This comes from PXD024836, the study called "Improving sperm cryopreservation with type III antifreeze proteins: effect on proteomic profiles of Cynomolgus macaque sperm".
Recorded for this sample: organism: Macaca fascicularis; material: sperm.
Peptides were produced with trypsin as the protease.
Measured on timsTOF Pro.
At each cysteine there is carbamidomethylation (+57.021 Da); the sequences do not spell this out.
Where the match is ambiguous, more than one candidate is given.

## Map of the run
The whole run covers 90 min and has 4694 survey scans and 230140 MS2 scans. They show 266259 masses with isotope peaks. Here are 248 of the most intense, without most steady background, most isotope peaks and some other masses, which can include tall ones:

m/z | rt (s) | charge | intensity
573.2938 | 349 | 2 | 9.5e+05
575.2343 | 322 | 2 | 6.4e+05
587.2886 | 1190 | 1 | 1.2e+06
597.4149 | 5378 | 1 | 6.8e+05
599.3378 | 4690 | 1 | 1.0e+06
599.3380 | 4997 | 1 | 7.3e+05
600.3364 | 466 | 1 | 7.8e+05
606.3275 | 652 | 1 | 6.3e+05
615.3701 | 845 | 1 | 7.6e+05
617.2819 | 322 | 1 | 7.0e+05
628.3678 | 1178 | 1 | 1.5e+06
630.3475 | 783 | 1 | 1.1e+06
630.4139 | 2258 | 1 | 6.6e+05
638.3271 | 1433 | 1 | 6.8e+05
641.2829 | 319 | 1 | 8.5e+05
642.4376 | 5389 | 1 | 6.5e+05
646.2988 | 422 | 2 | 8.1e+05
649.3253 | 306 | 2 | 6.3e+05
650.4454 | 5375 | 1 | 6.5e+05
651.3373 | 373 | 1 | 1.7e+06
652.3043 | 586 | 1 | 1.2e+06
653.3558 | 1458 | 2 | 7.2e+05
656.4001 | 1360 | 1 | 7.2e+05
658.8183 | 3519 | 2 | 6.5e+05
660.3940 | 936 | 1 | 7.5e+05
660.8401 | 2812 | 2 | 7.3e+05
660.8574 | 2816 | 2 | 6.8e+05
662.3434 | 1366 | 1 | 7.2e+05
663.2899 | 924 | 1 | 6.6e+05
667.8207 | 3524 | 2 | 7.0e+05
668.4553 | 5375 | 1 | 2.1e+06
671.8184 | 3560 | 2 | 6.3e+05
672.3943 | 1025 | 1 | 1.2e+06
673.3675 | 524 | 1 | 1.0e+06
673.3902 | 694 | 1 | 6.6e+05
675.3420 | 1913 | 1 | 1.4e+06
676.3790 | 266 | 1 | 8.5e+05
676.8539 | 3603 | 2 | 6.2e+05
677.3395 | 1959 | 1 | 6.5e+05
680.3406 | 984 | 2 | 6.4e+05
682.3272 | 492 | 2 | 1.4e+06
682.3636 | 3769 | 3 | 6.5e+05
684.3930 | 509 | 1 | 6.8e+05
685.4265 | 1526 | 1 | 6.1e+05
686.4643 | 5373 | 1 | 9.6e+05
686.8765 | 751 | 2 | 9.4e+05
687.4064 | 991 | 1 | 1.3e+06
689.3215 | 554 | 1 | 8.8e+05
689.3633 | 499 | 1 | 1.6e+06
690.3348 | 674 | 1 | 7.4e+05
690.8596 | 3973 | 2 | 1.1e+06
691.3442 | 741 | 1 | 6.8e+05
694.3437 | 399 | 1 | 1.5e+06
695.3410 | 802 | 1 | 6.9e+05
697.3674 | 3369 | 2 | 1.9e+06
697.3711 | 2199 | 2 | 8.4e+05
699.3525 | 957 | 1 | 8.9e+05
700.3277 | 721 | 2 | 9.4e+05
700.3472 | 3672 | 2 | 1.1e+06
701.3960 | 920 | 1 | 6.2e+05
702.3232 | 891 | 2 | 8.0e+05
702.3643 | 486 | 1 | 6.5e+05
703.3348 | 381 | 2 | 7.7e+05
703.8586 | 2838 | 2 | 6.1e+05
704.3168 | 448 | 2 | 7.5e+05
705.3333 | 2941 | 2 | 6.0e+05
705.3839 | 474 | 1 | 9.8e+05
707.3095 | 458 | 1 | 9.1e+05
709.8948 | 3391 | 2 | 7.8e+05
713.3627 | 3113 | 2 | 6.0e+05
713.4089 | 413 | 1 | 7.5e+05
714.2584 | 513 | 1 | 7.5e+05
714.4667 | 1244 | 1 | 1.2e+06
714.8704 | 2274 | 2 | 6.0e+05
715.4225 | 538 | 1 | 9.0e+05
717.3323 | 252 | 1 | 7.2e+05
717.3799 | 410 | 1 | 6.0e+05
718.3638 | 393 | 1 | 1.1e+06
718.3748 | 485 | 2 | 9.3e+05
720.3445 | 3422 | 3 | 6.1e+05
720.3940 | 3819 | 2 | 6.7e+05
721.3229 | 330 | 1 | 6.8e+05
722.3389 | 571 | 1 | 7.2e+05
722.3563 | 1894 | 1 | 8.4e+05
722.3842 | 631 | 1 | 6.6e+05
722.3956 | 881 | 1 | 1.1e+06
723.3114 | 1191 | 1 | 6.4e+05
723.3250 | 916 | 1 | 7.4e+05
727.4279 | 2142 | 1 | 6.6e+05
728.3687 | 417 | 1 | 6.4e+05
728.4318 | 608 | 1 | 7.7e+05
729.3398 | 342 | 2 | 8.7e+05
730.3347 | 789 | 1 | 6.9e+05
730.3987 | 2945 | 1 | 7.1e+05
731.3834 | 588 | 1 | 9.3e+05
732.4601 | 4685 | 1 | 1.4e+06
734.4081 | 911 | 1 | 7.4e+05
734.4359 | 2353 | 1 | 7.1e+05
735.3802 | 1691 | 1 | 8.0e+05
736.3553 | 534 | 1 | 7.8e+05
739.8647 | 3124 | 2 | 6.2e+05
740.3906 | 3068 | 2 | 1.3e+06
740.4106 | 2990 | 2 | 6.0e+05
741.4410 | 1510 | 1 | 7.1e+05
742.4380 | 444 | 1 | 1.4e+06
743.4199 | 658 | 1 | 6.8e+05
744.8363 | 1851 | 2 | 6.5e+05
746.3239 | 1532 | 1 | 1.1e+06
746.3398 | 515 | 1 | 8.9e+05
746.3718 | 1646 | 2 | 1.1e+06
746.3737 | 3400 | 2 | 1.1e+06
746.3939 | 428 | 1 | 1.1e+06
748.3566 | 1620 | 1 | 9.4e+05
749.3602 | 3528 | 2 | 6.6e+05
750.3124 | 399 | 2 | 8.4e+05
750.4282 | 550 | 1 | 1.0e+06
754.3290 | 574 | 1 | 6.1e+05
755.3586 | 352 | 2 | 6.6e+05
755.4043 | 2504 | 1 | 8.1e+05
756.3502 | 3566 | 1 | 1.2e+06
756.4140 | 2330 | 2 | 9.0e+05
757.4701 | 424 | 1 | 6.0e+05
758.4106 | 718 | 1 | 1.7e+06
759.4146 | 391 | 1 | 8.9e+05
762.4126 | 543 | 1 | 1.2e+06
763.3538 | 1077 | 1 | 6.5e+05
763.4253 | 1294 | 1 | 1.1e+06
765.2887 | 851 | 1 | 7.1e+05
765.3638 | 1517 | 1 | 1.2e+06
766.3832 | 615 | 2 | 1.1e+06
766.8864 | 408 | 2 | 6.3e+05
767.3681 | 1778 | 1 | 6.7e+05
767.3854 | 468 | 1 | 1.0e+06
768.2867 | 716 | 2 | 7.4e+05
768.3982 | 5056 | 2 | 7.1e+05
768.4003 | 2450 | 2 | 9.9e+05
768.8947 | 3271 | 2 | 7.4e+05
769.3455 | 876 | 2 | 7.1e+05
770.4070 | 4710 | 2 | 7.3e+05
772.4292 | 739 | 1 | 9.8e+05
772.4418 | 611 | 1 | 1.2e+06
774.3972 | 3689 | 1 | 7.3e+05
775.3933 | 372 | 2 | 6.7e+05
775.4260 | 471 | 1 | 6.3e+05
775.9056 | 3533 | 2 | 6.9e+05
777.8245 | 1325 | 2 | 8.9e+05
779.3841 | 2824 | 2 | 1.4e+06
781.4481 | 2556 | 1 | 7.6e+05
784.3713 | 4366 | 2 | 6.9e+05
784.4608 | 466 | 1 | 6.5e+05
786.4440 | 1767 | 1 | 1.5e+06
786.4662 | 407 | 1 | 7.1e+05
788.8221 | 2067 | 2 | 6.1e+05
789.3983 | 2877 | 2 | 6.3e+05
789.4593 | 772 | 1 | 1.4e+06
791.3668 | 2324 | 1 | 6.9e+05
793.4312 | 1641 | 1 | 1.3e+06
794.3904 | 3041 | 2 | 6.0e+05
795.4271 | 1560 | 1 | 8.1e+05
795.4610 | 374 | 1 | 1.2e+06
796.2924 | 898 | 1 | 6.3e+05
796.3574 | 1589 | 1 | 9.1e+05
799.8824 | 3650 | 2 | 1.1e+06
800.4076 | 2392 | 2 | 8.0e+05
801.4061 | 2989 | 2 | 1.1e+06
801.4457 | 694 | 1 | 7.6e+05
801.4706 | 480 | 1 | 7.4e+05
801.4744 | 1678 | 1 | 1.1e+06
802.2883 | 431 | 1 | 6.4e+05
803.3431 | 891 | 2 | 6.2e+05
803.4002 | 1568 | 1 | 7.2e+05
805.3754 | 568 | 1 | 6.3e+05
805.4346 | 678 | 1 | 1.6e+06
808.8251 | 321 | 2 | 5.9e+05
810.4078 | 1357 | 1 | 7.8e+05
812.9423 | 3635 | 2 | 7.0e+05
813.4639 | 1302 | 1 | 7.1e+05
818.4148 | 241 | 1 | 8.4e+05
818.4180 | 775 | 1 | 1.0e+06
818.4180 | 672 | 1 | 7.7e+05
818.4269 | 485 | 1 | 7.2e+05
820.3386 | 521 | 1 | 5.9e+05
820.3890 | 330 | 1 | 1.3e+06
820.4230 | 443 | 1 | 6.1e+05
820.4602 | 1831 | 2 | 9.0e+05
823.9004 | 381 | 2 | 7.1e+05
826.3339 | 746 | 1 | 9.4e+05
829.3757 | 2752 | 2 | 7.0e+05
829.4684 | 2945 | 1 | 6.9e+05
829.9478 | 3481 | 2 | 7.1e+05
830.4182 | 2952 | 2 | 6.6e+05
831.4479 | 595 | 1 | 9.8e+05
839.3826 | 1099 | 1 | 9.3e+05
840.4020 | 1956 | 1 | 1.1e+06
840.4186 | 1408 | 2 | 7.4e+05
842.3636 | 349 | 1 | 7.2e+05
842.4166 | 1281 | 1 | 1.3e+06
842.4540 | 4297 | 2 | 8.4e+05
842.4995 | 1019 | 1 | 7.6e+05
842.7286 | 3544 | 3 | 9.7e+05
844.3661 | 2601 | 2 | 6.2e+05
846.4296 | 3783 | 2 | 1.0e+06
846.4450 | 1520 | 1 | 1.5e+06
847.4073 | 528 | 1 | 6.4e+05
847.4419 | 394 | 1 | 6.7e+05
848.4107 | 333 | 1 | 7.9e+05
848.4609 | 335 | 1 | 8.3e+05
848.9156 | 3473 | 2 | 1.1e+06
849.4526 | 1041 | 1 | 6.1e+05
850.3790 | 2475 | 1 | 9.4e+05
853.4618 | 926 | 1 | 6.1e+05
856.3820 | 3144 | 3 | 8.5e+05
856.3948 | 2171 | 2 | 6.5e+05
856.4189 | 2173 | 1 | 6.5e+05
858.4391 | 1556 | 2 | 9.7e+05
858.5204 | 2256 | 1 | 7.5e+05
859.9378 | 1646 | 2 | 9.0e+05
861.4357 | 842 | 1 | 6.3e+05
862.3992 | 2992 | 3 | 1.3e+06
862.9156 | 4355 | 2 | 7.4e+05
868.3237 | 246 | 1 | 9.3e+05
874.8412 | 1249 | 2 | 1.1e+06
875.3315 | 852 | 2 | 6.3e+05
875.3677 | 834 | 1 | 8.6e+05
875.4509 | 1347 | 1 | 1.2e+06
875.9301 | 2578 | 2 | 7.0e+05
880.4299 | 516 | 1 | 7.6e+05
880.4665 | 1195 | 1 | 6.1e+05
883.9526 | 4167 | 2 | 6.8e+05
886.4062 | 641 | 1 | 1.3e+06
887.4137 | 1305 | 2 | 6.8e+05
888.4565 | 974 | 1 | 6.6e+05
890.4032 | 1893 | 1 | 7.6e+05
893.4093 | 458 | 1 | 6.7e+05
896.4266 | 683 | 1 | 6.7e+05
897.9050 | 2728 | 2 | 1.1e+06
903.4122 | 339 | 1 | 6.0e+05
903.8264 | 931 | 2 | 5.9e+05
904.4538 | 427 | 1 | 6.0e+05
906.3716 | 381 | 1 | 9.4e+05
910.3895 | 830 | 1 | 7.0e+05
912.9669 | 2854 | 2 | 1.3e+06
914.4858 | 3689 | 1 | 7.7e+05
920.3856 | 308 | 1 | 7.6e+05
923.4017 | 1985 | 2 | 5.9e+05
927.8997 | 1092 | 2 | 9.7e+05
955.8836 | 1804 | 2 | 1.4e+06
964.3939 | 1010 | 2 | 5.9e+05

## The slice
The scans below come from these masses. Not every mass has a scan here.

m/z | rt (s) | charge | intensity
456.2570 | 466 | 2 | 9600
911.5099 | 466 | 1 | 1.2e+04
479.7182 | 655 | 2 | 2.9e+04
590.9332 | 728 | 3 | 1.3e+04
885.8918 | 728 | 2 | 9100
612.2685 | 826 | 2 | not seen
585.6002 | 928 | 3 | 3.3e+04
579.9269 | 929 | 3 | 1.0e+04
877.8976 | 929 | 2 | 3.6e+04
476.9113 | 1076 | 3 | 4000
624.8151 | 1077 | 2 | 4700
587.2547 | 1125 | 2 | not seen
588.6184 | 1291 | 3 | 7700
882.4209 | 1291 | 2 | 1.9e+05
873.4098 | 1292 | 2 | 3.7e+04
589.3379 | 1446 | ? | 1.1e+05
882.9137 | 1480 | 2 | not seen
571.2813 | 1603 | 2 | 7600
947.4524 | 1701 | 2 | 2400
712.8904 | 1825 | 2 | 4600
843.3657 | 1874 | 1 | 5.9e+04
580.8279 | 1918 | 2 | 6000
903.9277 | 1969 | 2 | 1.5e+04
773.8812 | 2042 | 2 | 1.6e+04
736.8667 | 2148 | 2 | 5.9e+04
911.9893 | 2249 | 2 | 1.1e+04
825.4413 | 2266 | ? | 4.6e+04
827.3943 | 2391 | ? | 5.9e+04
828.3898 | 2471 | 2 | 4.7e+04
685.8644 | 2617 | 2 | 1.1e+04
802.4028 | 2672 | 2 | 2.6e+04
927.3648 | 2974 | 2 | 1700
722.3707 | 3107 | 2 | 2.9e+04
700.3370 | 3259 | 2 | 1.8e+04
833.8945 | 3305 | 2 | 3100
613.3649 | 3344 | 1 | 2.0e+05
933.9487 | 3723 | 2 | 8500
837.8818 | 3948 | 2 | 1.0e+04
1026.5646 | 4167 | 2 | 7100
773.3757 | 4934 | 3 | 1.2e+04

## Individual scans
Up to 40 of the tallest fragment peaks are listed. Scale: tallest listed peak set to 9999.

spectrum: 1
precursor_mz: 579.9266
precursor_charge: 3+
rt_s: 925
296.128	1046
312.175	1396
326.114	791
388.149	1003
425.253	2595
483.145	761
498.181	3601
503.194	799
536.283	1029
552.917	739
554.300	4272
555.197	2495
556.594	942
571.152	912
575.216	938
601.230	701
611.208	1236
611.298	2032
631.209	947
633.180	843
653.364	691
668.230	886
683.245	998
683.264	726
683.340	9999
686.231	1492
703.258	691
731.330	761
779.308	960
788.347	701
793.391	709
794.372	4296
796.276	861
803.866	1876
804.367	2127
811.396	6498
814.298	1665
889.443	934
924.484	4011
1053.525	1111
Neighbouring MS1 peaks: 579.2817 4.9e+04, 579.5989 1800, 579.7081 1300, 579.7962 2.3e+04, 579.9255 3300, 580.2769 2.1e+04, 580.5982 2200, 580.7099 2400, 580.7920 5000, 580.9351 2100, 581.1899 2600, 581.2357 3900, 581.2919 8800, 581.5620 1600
Likeliest peptide: MQ(-17.03)EEQGQLQEELHR
How sure: 0.35
Could also be: MQEEQ(-17.03)GQLQEELHR (0.20); MQEEQGQ(-17.03)LQEELHR (0.10)
The site of the modification is ambiguous.
Marked peaks, assuming the first: y2 (312.175), y3 (425.253), b4-18 (483.145), int(Q(-17.03)EEQ) (498.181), y4-18 (536.283), y4 (554.300), b5-18 (611.208), b6-18 (668.230), y5 (683.340), b6 (686.231), y6-18 (793.391), y6-17 (794.372), b7-18 (796.276), y13^2+ (803.866), y13^2+ isotope (804.367), y6 (811.396), b7 (814.298), y7 (924.484)

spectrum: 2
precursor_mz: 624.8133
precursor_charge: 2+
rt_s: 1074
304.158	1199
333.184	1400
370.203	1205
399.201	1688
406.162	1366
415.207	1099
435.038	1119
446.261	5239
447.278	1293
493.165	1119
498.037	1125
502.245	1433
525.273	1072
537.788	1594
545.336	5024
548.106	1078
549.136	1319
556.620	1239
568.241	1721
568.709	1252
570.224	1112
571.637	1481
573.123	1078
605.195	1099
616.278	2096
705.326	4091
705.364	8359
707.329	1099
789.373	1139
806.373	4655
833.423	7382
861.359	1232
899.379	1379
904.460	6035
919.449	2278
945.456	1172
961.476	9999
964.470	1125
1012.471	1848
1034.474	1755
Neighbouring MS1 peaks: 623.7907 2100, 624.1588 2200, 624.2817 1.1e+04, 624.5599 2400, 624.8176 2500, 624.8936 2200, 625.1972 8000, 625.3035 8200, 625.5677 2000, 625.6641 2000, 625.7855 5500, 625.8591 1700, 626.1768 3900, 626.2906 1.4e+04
Likeliest peptide: SSLGAQCVIASR
How sure: 0.99
Marked peaks: y3 (333.184), int(LGAQ) (370.203), y10^2+ (537.788), y5 (545.336), y6 (705.364), y7 (833.423), y8 (904.460), y9 (961.476)

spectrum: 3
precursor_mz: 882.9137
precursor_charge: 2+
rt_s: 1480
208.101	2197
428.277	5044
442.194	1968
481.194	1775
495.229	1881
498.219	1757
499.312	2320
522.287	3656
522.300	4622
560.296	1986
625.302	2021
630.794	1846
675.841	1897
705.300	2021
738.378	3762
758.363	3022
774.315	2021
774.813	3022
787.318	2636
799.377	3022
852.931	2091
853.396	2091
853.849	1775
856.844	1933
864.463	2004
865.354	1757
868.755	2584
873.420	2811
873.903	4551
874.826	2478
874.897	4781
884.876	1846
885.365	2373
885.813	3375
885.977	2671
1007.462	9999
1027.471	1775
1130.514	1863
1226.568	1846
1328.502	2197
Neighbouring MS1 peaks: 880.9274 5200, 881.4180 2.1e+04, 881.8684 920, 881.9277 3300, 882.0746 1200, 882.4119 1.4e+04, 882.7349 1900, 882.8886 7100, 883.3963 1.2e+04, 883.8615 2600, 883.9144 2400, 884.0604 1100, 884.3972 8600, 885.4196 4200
Likeliest peptide: EIGDTNKPGN(+0.98)TDFSIR
How sure: 0.80
Marked peaks: y9-18^2+ (495.229), b5-18 (498.219), y4 (522.300), y11^2+ (625.302), y12^2+ (675.841), y6 (738.378), b7 (758.363), y7 (853.396), precursor-18^2+ (873.903), y9 (1007.462), b10 (1027.471)

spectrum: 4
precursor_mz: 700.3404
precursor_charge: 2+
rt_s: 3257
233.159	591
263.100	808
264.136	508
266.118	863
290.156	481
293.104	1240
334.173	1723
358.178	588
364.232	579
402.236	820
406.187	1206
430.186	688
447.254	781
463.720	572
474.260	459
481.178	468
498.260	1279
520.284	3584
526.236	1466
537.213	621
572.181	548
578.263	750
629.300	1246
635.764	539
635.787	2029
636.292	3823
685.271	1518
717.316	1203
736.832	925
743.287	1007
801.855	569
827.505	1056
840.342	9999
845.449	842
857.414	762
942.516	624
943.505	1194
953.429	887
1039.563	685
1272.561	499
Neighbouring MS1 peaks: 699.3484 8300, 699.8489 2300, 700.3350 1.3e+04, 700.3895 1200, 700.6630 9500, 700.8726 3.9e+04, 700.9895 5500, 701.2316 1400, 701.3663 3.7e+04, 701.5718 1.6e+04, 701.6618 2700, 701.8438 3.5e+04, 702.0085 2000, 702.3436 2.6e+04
Likeliest peptide: GYLLLPGCPCLH
How sure: 0.90
Marked peaks: b3 (334.173), b4 (447.254), y4 (526.236), int(PGCPCL) (685.271), y6 (743.287), y7 (840.342), y8 (953.429)

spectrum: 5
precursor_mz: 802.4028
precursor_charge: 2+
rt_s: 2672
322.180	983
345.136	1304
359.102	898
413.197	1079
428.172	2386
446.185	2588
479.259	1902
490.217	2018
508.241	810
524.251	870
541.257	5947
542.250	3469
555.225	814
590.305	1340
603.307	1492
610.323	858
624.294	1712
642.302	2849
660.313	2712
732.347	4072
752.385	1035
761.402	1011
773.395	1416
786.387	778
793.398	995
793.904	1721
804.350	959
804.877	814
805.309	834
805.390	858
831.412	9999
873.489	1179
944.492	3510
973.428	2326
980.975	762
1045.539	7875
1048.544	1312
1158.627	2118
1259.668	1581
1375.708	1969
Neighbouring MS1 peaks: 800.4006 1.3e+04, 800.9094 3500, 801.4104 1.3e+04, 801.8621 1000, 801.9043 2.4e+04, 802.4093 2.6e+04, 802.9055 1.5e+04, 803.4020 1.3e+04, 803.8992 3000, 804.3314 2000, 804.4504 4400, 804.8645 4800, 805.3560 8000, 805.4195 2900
Likeliest peptide: TQDTITIVELGEER
How sure: 0.99
Marked peaks: b3 (345.136), b4-18 (428.172), b4 (446.185), y4 (490.217), b5-18 (541.257), y5 (603.307), b6-18 (642.302), b6 (660.313), y6 (732.347), b7 (773.395), precursor-18^2+ (793.398), precursor-18^2+ isotope (793.904), y7 (831.412), y8 (944.492), y9 (1045.539), y10 (1158.627), y11 (1259.668)

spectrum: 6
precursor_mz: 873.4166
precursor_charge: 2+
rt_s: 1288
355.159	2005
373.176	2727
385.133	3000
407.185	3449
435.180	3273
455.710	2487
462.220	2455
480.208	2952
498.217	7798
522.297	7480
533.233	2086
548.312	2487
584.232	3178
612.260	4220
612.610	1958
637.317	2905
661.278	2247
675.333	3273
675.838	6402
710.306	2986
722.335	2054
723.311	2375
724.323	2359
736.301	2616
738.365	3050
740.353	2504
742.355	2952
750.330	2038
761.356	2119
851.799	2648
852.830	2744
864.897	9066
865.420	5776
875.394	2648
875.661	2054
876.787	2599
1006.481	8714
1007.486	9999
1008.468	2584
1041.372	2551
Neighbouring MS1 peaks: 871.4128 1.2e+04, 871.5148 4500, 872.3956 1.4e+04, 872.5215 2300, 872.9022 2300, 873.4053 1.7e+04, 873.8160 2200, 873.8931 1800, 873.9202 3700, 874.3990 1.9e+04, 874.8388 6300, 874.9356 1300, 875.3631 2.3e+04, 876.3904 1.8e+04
Likeliest peptide: (-18.01)-EIGDTNKPGNTDFSIR
How sure: 0.35
Marked peaks: b5-18 (480.208), b5 (498.217), y4 (522.297), b6 (612.260), y5 (637.317), y12^2+ (675.333), b7-18 (722.335), b7-17 (723.311), y13-17^2+ (724.323), y6 (738.365), b7 (740.353), y14^2+ (761.356), precursor-17^2+ (864.897), y9 (1006.481), y9 isotope (1007.486), b10 (1008.468)

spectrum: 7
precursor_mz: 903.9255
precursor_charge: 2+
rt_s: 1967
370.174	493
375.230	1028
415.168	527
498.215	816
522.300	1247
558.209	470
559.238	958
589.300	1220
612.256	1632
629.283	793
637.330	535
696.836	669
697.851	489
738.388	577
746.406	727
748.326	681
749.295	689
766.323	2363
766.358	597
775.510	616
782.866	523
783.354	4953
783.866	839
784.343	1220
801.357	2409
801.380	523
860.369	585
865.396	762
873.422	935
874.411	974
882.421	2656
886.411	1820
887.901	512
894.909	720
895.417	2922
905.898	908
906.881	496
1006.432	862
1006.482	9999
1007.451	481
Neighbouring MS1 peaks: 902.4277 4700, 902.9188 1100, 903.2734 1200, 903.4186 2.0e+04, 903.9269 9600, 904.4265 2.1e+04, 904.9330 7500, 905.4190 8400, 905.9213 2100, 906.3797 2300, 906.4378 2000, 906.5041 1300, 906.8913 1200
Likeliest peptide: EIGDTNK(+43.01)PGNTDFSIR
How sure: 0.90
Marked peaks: y3 (375.230), b5-18 (498.215), y4 (522.300), y10^2+ (589.300), b6-18 (612.256), y5 (637.330), y12^2+ (696.836), y6 (738.388), y14^2+ (782.866), b7-18 (783.354), b7-17 (784.343), b7 (801.380), precursor-18^2+ (894.909), precursor-17^2+ (895.417), y9 (1006.482)

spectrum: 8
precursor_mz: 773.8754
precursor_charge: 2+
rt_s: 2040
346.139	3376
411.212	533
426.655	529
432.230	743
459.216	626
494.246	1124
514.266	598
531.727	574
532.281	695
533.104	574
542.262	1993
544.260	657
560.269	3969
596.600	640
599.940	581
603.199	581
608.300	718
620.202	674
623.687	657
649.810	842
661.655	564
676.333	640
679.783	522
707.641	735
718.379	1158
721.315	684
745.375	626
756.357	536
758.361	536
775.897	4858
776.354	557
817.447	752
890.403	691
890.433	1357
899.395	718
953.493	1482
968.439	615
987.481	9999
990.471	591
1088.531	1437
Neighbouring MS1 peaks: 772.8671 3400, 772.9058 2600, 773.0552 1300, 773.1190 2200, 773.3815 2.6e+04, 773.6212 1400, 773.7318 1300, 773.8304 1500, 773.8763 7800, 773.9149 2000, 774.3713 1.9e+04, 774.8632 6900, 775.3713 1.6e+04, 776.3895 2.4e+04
Likeliest peptide: VMDLTPGPQFQGEK
How sure: 0.90
Marked peaks: b3 (346.139), y9^2+ (494.246), a5 (532.281), b5-18 (542.262), b5 (560.269), y5 (608.300), y8 (890.433), y9 (987.481), y10 (1088.531)

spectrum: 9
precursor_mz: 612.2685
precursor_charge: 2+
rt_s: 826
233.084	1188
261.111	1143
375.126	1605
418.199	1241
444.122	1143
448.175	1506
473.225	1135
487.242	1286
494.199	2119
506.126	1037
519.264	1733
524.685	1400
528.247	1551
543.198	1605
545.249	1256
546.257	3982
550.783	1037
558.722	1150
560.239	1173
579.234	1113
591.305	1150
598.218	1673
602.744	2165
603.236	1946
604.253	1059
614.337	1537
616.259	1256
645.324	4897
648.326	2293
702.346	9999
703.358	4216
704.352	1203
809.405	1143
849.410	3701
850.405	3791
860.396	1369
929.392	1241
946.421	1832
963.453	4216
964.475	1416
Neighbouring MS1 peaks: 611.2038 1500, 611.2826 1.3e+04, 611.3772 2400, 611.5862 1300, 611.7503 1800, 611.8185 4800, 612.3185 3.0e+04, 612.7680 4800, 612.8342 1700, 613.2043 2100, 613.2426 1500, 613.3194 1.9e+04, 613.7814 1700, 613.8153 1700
Likeliest peptide: MENFGVQENR
How sure: 0.99
Marked peaks: b3 (375.126), y3 (418.199), int(ENFG) (448.175), y8-18^2+ (473.225), y4-18 (528.247), y4 (546.257), y5 (645.324), y6 (702.346), y7 (849.410), y8-17 (946.421), y8 (963.453)

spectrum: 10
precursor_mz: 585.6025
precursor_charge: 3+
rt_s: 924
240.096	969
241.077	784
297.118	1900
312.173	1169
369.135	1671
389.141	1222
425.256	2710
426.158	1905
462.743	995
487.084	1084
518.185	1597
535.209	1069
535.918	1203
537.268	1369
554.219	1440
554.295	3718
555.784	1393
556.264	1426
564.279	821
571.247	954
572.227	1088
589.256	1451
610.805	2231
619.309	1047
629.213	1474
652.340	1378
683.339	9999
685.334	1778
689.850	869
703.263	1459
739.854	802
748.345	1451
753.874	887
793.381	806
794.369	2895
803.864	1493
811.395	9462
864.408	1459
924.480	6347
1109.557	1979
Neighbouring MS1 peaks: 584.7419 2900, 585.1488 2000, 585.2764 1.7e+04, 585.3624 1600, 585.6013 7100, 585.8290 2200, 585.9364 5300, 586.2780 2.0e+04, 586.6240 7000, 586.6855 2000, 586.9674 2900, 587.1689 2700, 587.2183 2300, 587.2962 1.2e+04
Likeliest peptide: MQEEQGQLQEELHR
How sure: 0.99
Marked peaks: y2 (312.173), b3 (389.141), y3 (425.256), y7^2+ (462.743), b4 (518.185), y4-17 (537.268), y4 (554.295), y10^2+ (619.309), b5-17 (629.213), y5 (683.339), b6 (703.263), y12^2+ (748.345), y6-18 (793.381), y6-17 (794.369), y13-17^2+ (803.864), y6 (811.395), y7 (924.480), y9 (1109.557)

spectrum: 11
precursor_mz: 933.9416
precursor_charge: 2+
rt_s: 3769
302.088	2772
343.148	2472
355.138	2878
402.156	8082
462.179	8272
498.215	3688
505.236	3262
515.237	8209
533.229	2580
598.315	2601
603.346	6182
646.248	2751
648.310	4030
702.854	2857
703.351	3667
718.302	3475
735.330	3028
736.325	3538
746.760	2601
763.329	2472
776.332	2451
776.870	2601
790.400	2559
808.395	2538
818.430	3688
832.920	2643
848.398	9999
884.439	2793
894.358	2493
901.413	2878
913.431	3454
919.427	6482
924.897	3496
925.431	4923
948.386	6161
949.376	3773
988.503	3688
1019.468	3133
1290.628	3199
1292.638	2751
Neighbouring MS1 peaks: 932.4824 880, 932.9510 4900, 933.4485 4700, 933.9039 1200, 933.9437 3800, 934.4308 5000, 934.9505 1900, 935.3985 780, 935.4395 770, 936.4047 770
Likeliest peptide: ATDNIGYIDWDPYVPK
How sure: 0.85
Marked peaks: b4 (402.156), b5-17 (498.215), b5 (515.237), y5 (603.346), y10^2+ (648.310), b7-17 (718.302), b7 (735.330), y13^2+ (790.400), b8 (848.398), precursor-17^2+ (925.431), y8 (1019.468)

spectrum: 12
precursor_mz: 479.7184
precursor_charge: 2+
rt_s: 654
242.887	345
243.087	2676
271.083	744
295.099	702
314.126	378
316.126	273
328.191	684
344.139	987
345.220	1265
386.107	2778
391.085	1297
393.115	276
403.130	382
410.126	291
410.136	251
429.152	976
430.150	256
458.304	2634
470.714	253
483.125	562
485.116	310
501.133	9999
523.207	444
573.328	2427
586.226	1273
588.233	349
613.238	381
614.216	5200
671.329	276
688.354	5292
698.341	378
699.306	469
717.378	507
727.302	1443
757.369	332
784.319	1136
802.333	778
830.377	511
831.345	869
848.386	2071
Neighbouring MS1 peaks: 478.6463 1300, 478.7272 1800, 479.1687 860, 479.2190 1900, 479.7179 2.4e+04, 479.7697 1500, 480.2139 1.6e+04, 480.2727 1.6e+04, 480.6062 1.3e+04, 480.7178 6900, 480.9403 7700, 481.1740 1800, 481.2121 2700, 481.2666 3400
Likeliest peptide: no confident match

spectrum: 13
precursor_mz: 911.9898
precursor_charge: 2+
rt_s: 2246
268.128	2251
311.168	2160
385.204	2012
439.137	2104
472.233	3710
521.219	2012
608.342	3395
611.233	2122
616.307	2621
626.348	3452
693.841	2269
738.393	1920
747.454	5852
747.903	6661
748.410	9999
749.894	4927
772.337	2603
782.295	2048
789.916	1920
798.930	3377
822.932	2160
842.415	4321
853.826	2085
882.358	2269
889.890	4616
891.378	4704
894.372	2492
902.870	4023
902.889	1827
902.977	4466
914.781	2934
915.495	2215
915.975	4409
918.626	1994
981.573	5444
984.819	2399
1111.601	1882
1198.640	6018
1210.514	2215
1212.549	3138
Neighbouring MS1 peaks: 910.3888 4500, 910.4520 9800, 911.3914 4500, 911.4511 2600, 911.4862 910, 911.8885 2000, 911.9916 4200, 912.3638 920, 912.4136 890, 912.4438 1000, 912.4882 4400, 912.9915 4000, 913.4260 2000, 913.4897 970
Likeliest peptide: GGLTPSLSEPHSTLVTVK
How sure: 0.60
Marked peaks: b4-18 (311.168), int(PSLS) (385.204), b7-18 (608.342), b7 (626.348), y7 (747.454), y14^2+ (747.903), y14^2+ isotope (748.410), y15-17^2+ (789.916), b9 (842.415), precursor-18^2+ (902.977), y9 (981.573)

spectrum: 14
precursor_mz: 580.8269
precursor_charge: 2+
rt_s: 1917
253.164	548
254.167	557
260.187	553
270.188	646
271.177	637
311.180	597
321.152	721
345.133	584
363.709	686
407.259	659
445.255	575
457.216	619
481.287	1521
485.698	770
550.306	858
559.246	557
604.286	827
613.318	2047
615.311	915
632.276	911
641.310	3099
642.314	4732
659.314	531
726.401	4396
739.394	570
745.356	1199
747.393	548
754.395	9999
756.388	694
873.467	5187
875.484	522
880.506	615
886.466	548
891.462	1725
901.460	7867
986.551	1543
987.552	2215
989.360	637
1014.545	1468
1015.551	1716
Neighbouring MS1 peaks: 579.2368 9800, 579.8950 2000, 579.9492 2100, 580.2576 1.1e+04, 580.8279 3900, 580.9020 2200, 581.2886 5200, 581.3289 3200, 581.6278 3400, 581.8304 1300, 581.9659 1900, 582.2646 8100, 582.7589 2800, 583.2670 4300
Likeliest peptide: LRPGGCLFLK
How sure: 0.99
Marked peaks: b2-17 (253.164), b2 (270.188), int(RPG) (311.180), y3 (407.259), b5 (481.287), a6 (613.318), int(PGGCLF) (632.276), b6 (641.310), a7 (726.401), b7 (754.395), a8 (873.467), y8 (891.462), b8 (901.460), a9 (986.551), b9 (1014.545), b9 isotope (1015.551)

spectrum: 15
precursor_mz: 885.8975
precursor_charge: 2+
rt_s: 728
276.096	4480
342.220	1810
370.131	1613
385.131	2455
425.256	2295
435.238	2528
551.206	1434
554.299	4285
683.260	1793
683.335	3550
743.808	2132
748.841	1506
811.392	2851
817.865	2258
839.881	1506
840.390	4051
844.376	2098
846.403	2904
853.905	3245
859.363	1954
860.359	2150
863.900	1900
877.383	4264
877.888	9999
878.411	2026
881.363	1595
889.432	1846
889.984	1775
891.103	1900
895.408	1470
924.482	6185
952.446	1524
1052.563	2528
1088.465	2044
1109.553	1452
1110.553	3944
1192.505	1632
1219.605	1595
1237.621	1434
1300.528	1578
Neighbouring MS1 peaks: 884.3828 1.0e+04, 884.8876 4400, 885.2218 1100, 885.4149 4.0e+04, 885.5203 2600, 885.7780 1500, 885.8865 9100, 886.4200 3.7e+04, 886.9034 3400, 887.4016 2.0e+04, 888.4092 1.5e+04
Compared with scan 10, this peptide measures about 15.99 Da heavier. Recurring here: that scan's y3, y4, y5, y6, y7 and y9.
Likeliest peptide: M(+15.99)QEEQGQLQEELHR
How sure: 0.99
Marked peaks: b2 (276.096), y3 (425.256), y4 (554.299), y5 (683.335), y6 (811.392), precursor-64^2+ (853.905), precursor-17^2+ (877.383), y7 (924.482), y8 (1052.563), b9 (1088.465), y9 (1109.553), y10-18 (1219.605), y10 (1237.621)

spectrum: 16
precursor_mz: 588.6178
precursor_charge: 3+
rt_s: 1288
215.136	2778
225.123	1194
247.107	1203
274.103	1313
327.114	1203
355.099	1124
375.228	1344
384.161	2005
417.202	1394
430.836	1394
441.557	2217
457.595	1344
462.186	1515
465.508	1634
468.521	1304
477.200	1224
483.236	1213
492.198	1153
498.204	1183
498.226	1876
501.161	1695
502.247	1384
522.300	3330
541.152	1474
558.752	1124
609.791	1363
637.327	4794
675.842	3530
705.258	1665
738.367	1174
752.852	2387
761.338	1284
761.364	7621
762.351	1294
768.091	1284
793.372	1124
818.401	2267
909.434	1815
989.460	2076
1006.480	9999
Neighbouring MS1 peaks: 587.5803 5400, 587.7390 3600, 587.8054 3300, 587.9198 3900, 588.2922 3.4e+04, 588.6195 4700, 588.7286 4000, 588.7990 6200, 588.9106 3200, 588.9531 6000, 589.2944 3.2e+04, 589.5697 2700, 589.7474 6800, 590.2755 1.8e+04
Relative to scan 7, this peptide measures about 43.00 Da lighter. Shared peaks include scan 7's y3, y4, y5 and y9. Shifted by that mass, divided by the ion's charge: scan 7's y14^2+ to 761.364.
Likeliest peptide: EIGDTNKPGNTDFSIR
How sure: 0.90
Marked peaks: a2 (215.136), b2-18 (225.123), int(GDT) (274.103), y3 (375.228), b5-18 (498.226), y4 (522.300), y5 (637.327), y6 (738.367), y14-17^2+ (752.852), y14^2+ (761.364), y8 (909.434), y9-17 (989.460), y9 (1006.480)

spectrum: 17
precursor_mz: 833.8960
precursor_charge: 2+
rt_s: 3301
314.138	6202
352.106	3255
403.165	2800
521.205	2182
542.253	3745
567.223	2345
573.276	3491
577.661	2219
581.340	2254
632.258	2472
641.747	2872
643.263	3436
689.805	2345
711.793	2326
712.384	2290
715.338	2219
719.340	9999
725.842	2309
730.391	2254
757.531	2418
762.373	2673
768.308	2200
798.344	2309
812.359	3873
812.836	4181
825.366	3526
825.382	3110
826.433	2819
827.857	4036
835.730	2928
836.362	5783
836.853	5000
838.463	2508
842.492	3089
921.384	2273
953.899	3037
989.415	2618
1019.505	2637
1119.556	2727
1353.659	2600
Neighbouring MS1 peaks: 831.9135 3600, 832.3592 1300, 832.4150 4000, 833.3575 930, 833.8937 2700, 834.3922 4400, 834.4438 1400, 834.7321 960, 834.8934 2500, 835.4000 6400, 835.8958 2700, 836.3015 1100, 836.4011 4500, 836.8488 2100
Likeliest peptide: NAQFSTWIFEGRPN
How sure: 0.45
Marked peaks: b6-17 (632.258), y6 (719.340), precursor-17^2+ (825.382), y9 (1119.556), y11 (1353.659)

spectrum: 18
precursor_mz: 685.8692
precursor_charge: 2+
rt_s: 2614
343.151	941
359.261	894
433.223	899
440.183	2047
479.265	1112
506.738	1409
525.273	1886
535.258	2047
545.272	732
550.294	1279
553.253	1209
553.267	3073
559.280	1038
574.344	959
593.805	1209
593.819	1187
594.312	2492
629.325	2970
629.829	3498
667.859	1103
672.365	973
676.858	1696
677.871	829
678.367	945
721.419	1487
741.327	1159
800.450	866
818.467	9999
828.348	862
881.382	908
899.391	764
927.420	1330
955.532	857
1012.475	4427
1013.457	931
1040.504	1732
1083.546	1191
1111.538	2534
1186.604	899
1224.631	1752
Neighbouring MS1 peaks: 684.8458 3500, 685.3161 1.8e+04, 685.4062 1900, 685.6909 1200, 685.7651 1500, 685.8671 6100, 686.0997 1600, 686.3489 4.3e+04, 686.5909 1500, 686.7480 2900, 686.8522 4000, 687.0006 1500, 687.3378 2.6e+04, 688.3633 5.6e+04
Likeliest peptide: IASGSHPFSQVLK
How sure: 0.99
Marked peaks: y3 (359.261), b10^2+ (506.738), a6 (525.273), b6-18 (535.258), y10^2+ (550.294), b6 (553.267), int(PFSQV) (559.280), y5 (574.344), y11^2+ (593.819), y12^2+ (629.325), y12^2+ isotope (629.829), int(PFSQVL) (672.365), precursor-18^2+ (676.858), y6 (721.419), y7-18 (800.450), y7 (818.467), y8 (955.532), b10 (1012.475), a11 (1083.546), b11 (1111.538), y11 (1186.604), b12 (1224.631)

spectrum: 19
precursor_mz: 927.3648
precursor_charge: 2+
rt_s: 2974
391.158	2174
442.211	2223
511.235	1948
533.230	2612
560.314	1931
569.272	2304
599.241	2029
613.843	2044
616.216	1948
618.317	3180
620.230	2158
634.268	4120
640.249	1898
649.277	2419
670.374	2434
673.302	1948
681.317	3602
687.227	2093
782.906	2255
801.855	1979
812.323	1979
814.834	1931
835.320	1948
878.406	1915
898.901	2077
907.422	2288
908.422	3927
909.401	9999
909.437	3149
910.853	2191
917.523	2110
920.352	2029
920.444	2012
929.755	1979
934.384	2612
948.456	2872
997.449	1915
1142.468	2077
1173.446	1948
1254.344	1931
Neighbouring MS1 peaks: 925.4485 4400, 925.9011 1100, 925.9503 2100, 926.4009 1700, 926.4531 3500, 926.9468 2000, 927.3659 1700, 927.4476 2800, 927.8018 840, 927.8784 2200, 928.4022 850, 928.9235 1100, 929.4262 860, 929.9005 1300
Likeliest peptide: DMYTFDSSPEAAQQTY
How sure: 0.50
Marked peaks: b5-18 (640.249), y6 (681.317), y8 (907.422), b10 (1173.446)

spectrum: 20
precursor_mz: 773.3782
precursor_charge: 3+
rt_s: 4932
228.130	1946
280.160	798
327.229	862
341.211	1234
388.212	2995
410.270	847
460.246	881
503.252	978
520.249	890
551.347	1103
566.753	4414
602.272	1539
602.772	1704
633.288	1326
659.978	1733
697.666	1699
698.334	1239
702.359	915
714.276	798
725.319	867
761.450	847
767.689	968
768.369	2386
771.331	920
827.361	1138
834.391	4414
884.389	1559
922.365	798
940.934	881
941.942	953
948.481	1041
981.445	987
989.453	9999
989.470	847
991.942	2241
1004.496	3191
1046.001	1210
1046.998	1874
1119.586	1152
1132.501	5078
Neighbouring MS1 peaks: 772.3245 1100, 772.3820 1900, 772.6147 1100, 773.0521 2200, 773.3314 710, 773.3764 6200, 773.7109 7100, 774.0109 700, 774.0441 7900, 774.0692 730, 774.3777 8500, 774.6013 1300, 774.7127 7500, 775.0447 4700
Likeliest peptide: unidentified

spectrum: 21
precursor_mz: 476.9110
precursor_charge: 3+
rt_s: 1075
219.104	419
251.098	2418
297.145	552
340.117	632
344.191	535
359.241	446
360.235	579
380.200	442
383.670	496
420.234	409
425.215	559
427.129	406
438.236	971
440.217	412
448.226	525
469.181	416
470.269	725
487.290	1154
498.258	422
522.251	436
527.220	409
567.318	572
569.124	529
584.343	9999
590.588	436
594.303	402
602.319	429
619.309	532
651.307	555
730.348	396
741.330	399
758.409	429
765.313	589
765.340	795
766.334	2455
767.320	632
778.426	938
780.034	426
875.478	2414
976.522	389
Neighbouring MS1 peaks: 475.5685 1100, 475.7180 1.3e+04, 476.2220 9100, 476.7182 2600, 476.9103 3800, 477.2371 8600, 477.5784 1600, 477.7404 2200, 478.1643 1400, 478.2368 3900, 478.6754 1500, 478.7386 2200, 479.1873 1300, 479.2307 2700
Likeliest peptide: DYFKPGHPQALR
How sure: 0.90
Marked peaks: a2 (251.098), y3 (359.241), int(KPGH) (420.234), y8^2+ (438.236), y4-17 (470.269), y4 (487.290), y5-17 (567.318), y5 (584.343), b11-17^2+ (619.309), b5 (651.307), y7 (778.426), y8 (875.478)

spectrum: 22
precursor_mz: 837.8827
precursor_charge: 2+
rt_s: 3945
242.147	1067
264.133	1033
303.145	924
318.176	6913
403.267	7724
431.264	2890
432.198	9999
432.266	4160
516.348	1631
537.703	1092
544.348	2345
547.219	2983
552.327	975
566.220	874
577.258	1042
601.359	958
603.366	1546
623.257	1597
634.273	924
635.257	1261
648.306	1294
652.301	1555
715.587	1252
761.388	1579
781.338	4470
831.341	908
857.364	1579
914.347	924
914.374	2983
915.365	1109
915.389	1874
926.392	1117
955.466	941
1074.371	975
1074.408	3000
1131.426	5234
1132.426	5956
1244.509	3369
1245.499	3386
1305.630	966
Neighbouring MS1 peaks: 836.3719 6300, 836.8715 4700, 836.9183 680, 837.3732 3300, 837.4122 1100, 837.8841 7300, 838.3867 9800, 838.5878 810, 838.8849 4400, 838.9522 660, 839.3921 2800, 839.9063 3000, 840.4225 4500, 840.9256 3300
Likeliest peptide: IFGIIGCGYFDPCR
How sure: 0.99
Marked peaks: b3 (318.176), a4 (403.267), b4 (431.264), y3 (432.198), a5 (516.348), y8^2+ (537.703), b5 (544.348), y4 (547.219), y9^2+ (566.220), b6 (601.359), b7 (761.388), y13^2+ (781.338), y6 (857.364), y7 (914.374), y8 (1074.408), y9 (1131.426), y9 isotope (1132.426), y10 (1244.509)

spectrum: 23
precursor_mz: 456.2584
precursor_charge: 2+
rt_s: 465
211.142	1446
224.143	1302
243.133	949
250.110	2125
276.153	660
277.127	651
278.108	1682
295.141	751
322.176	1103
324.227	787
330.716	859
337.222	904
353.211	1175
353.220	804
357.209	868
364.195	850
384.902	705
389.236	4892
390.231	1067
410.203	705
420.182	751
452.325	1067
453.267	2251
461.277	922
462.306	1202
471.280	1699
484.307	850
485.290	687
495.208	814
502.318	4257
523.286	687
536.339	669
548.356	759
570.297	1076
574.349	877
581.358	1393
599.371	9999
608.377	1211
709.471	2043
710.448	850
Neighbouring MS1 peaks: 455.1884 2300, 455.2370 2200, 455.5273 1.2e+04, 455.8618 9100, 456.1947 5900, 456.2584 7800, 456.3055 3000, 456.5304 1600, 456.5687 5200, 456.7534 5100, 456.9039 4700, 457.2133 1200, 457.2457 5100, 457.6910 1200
Likeliest peptide: SPQPLLEK
How sure: 0.90
Marked peaks: int(PL) (211.142), int(LE) (243.133), y2 (276.153), b3-18 (295.141), int(PLL) (324.227), y3 (389.236), b4 (410.203), int(PLLE) (453.267), y4-18 (484.307), y4-17 (485.290), y4 (502.318), b5 (523.286), y5-18 (581.358), y5 (599.371)

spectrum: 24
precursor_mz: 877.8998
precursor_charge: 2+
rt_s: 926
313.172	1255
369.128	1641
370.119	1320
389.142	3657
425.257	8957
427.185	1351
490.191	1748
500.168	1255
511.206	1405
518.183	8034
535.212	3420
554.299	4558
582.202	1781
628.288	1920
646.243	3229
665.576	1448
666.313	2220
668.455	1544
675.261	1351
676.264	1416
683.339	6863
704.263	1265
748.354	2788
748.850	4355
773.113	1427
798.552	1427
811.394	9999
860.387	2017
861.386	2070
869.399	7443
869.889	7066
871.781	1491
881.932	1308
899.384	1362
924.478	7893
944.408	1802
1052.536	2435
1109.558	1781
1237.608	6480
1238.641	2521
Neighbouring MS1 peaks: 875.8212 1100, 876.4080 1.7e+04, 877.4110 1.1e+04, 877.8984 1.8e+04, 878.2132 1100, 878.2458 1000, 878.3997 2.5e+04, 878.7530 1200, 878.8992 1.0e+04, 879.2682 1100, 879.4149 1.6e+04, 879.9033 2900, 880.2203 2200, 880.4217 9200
Same neutral mass as scan 10, at another charge and at about the same time. The peaks in common include that scan's b4, y3, y4, y5, y6, y7, y9 and y12^2+.
Likeliest peptide: MQEEQGQLQEELHR
How sure: 0.99
Marked peaks: b3 (389.142), y3 (425.257), a4 (490.191), b4-18 (500.168), b4 (518.183), y4 (554.299), b5 (646.243), y5-17 (666.313), y5 (683.339), y12^2+ (748.354), y12^2+ isotope (748.850), y6 (811.394), y7 (924.478), b8 (944.408), y8 (1052.536), y9 (1109.558), y10 (1237.608)

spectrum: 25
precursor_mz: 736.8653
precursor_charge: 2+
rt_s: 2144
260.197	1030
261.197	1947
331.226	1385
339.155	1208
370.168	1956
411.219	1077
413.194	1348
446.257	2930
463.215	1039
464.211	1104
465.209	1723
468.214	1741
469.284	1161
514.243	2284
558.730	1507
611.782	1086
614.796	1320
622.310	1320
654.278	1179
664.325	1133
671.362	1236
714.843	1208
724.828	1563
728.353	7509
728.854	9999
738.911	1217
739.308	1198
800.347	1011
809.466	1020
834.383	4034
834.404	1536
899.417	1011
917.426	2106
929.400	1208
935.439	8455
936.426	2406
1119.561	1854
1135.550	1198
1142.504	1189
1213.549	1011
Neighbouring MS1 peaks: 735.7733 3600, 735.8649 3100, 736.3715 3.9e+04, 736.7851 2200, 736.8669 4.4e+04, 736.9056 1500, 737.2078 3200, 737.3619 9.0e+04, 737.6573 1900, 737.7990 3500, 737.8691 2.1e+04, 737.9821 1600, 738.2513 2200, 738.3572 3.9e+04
Likeliest peptide: QVQS(-18.01)LTCEVDALK
How sure: 0.15
Could also be: QVQSLT(-18.01)CEVDALK (0.10)
The site of the modification is ambiguous.
Marked peaks, assuming the first: y2 (260.197), y3 (331.226), y4 (446.257), y11-17^2+ (614.796), b6-17 (622.310), y12-17^2+ (664.325), precursor-17^2+ (728.353), precursor-17^2+ isotope (728.854), y7 (834.404), y8-18 (917.426), y8 (935.439), b10 (1142.504), b11 (1213.549)

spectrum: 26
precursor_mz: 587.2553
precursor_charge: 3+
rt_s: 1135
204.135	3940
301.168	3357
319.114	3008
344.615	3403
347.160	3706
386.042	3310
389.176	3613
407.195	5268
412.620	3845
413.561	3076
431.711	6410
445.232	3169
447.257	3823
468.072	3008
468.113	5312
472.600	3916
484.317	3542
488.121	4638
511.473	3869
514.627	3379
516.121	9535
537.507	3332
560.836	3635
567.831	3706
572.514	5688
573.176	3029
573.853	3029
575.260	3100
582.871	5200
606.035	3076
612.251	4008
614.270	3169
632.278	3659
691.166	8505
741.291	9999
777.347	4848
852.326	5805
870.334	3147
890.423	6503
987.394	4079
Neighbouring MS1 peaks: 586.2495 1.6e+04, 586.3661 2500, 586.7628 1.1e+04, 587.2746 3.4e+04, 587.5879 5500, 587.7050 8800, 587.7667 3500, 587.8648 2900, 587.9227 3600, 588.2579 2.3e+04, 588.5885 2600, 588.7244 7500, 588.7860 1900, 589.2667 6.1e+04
Likeliest peptide: PATHPSEGLEENYCR
How sure: 0.90
Marked peaks: b8^2+ (389.176), y4 (612.251), y5 (741.291), b8 (777.347), y6-18 (852.326), y6 (870.334), b9 (890.423)

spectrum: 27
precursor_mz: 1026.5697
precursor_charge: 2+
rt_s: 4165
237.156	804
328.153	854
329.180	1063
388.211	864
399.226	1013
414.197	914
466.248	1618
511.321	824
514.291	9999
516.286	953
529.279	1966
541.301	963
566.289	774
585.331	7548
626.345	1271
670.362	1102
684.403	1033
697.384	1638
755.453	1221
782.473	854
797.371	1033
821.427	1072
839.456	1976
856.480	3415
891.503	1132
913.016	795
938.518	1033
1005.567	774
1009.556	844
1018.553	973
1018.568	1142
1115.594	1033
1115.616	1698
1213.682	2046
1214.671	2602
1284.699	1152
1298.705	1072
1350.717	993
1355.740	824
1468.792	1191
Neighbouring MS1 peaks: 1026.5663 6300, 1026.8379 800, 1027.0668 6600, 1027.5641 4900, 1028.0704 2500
Likeliest peptide: DLLAGGVAAAVSK(+43.01)TAVAPIER
How sure: 0.40
Marked peaks: int(AAVS) (329.180), y3-18 (399.226), y4 (514.291), y5 (585.331), b7 (626.345), y6 (684.403), b8 (697.384), b10 (839.456), y8 (856.480), b11 (938.518), y9-18 (1009.556), y11 (1213.682), y12 (1284.699), b15-18 (1350.717), y13 (1355.740)

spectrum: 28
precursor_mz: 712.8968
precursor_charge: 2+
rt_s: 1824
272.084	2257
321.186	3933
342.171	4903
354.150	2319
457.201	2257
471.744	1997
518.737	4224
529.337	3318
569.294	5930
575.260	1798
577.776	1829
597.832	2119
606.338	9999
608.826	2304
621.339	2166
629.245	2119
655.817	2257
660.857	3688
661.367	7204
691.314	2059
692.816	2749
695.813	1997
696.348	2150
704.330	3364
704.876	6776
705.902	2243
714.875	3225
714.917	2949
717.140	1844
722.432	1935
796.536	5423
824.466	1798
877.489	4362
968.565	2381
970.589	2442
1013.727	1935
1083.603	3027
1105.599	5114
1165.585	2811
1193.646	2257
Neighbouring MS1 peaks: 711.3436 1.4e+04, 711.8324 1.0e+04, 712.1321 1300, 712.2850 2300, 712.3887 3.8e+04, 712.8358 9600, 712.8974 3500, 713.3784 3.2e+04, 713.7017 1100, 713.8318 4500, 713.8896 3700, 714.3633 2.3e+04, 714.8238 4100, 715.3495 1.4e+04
Likeliest peptide: NVQDGDRPLGILK
How sure: 0.55
Marked peaks: b3 (342.171), b4 (457.201), y11-17^2+ (597.832), y11^2+ (606.338), b6 (629.245), y7 (796.536), y9 (968.565), y10 (1083.603), b11 (1165.585), y11-18 (1193.646)

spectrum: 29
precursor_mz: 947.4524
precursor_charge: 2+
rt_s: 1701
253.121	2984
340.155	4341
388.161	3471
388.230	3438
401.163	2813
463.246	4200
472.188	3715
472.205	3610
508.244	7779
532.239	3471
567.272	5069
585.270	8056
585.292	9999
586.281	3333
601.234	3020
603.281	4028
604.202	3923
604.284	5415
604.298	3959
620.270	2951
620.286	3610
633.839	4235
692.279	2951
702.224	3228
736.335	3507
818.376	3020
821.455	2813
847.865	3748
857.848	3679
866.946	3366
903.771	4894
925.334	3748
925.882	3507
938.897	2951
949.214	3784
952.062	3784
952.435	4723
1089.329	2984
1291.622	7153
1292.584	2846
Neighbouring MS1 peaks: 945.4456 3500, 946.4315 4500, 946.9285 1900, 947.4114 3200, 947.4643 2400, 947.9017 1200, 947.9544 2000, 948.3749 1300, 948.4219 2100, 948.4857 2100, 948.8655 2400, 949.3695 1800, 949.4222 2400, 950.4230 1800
Likeliest peptide: GTTETLPLESQTQPASPH
How sure: 0.60
Marked peaks: y3 (340.155), b5-18 (472.205), y5 (508.244), y10-18^2+ (532.239), b6-18 (585.292), y9 (952.435), y12 (1291.622)

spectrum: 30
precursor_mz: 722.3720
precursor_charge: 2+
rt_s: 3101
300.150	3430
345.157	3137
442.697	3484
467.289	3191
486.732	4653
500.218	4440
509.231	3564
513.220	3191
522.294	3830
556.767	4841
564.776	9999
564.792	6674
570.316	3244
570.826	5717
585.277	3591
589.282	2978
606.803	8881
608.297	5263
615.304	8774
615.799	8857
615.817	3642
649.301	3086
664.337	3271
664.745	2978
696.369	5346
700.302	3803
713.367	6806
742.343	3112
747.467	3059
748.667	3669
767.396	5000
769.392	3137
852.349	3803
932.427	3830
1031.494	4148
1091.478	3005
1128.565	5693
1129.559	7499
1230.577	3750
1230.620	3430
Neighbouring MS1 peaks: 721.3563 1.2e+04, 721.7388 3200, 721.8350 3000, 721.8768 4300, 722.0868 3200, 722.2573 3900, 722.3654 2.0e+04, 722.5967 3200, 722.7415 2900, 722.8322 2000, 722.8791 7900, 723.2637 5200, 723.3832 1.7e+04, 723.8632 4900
Likeliest peptide: unassigned

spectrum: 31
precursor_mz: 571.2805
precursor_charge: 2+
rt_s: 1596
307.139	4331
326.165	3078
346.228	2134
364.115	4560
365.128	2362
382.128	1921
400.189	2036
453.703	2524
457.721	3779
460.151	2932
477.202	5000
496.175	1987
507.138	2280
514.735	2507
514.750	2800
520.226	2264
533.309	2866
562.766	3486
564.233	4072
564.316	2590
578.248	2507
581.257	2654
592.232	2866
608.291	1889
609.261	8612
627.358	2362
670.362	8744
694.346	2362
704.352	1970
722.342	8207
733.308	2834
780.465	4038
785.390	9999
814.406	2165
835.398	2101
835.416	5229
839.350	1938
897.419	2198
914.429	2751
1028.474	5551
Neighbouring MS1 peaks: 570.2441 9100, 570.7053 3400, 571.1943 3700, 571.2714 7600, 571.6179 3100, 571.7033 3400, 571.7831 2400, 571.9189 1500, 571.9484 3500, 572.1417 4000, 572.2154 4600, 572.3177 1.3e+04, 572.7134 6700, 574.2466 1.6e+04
Likeliest peptide: LNEDHLLCK
How sure: 0.99
Marked peaks: y2 (307.139), y7^2+ (457.721), int(NEDH) (496.175), y8^2+ (514.750), y4 (533.309), precursor-17^2+ (562.766), b5-17 (592.232), b5 (609.261), y5 (670.362), a6 (694.346), b6 (722.342), y6 (785.390), b7 (835.416), y7-17 (897.419), y7 (914.429), y8 (1028.474)

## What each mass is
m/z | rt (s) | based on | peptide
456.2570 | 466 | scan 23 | SPQPLLEK
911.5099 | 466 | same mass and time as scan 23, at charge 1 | SPQPLLEK
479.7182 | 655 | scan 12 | unknown
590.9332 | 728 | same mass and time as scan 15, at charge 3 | M(+15.99)QEEQGQLQEELHR
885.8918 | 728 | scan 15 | M(+15.99)QEEQGQLQEELHR
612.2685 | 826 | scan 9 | MENFGVQENR
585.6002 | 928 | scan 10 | MQEEQGQLQEELHR
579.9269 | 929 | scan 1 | MQ(-17.03)EEQGQLQEELHR (only a guess)
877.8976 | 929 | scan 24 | MQEEQGQLQEELHR
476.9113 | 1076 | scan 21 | DYFKPGHPQALR
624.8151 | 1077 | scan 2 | SSLGAQCVIASR
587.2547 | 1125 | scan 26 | PATHPSEGLEENYCR
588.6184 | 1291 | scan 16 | EIGDTNKPGNTDFSIR
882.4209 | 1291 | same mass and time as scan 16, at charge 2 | EIGDTNKPGNTDFSIR
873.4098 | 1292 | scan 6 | (-18.01)-EIGDTNKPGNTDFSIR (only a guess)
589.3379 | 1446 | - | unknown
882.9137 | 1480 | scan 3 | EIGDTNKPGN(+0.98)TDFSIR (uncertain)
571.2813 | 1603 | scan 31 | LNEDHLLCK
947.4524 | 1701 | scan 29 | GTTETLPLESQTQPASPH (uncertain)
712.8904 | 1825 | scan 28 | NVQDGDRPLGILK (uncertain)
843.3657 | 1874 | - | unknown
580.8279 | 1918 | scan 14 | LRPGGCLFLK
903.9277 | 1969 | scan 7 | EIGDTNK(+43.01)PGNTDFSIR
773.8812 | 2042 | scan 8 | VMDLTPGPQFQGEK
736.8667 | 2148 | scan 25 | QVQS(-18.01)LTCEVDALK (only a guess)
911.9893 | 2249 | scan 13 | GGLTPSLSEPHSTLVTVK (uncertain)
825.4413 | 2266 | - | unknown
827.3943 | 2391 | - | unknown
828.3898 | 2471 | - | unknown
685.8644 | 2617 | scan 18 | IASGSHPFSQVLK
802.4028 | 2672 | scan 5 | TQDTITIVELGEER
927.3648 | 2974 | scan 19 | DMYTFDSSPEAAQQTY (only a guess)
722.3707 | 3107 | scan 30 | unknown
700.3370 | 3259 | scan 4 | GYLLLPGCPCLH
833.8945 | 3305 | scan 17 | NAQFSTWIFEGRPN (only a guess)
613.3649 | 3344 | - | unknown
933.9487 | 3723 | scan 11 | ATDNIGYIDWDPYVPK
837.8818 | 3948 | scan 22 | IFGIIGCGYFDPCR
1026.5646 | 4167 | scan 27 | DLLAGGVAAAVSK(+43.01)TAVAPIER (only a guess)
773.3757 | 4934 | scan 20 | unknown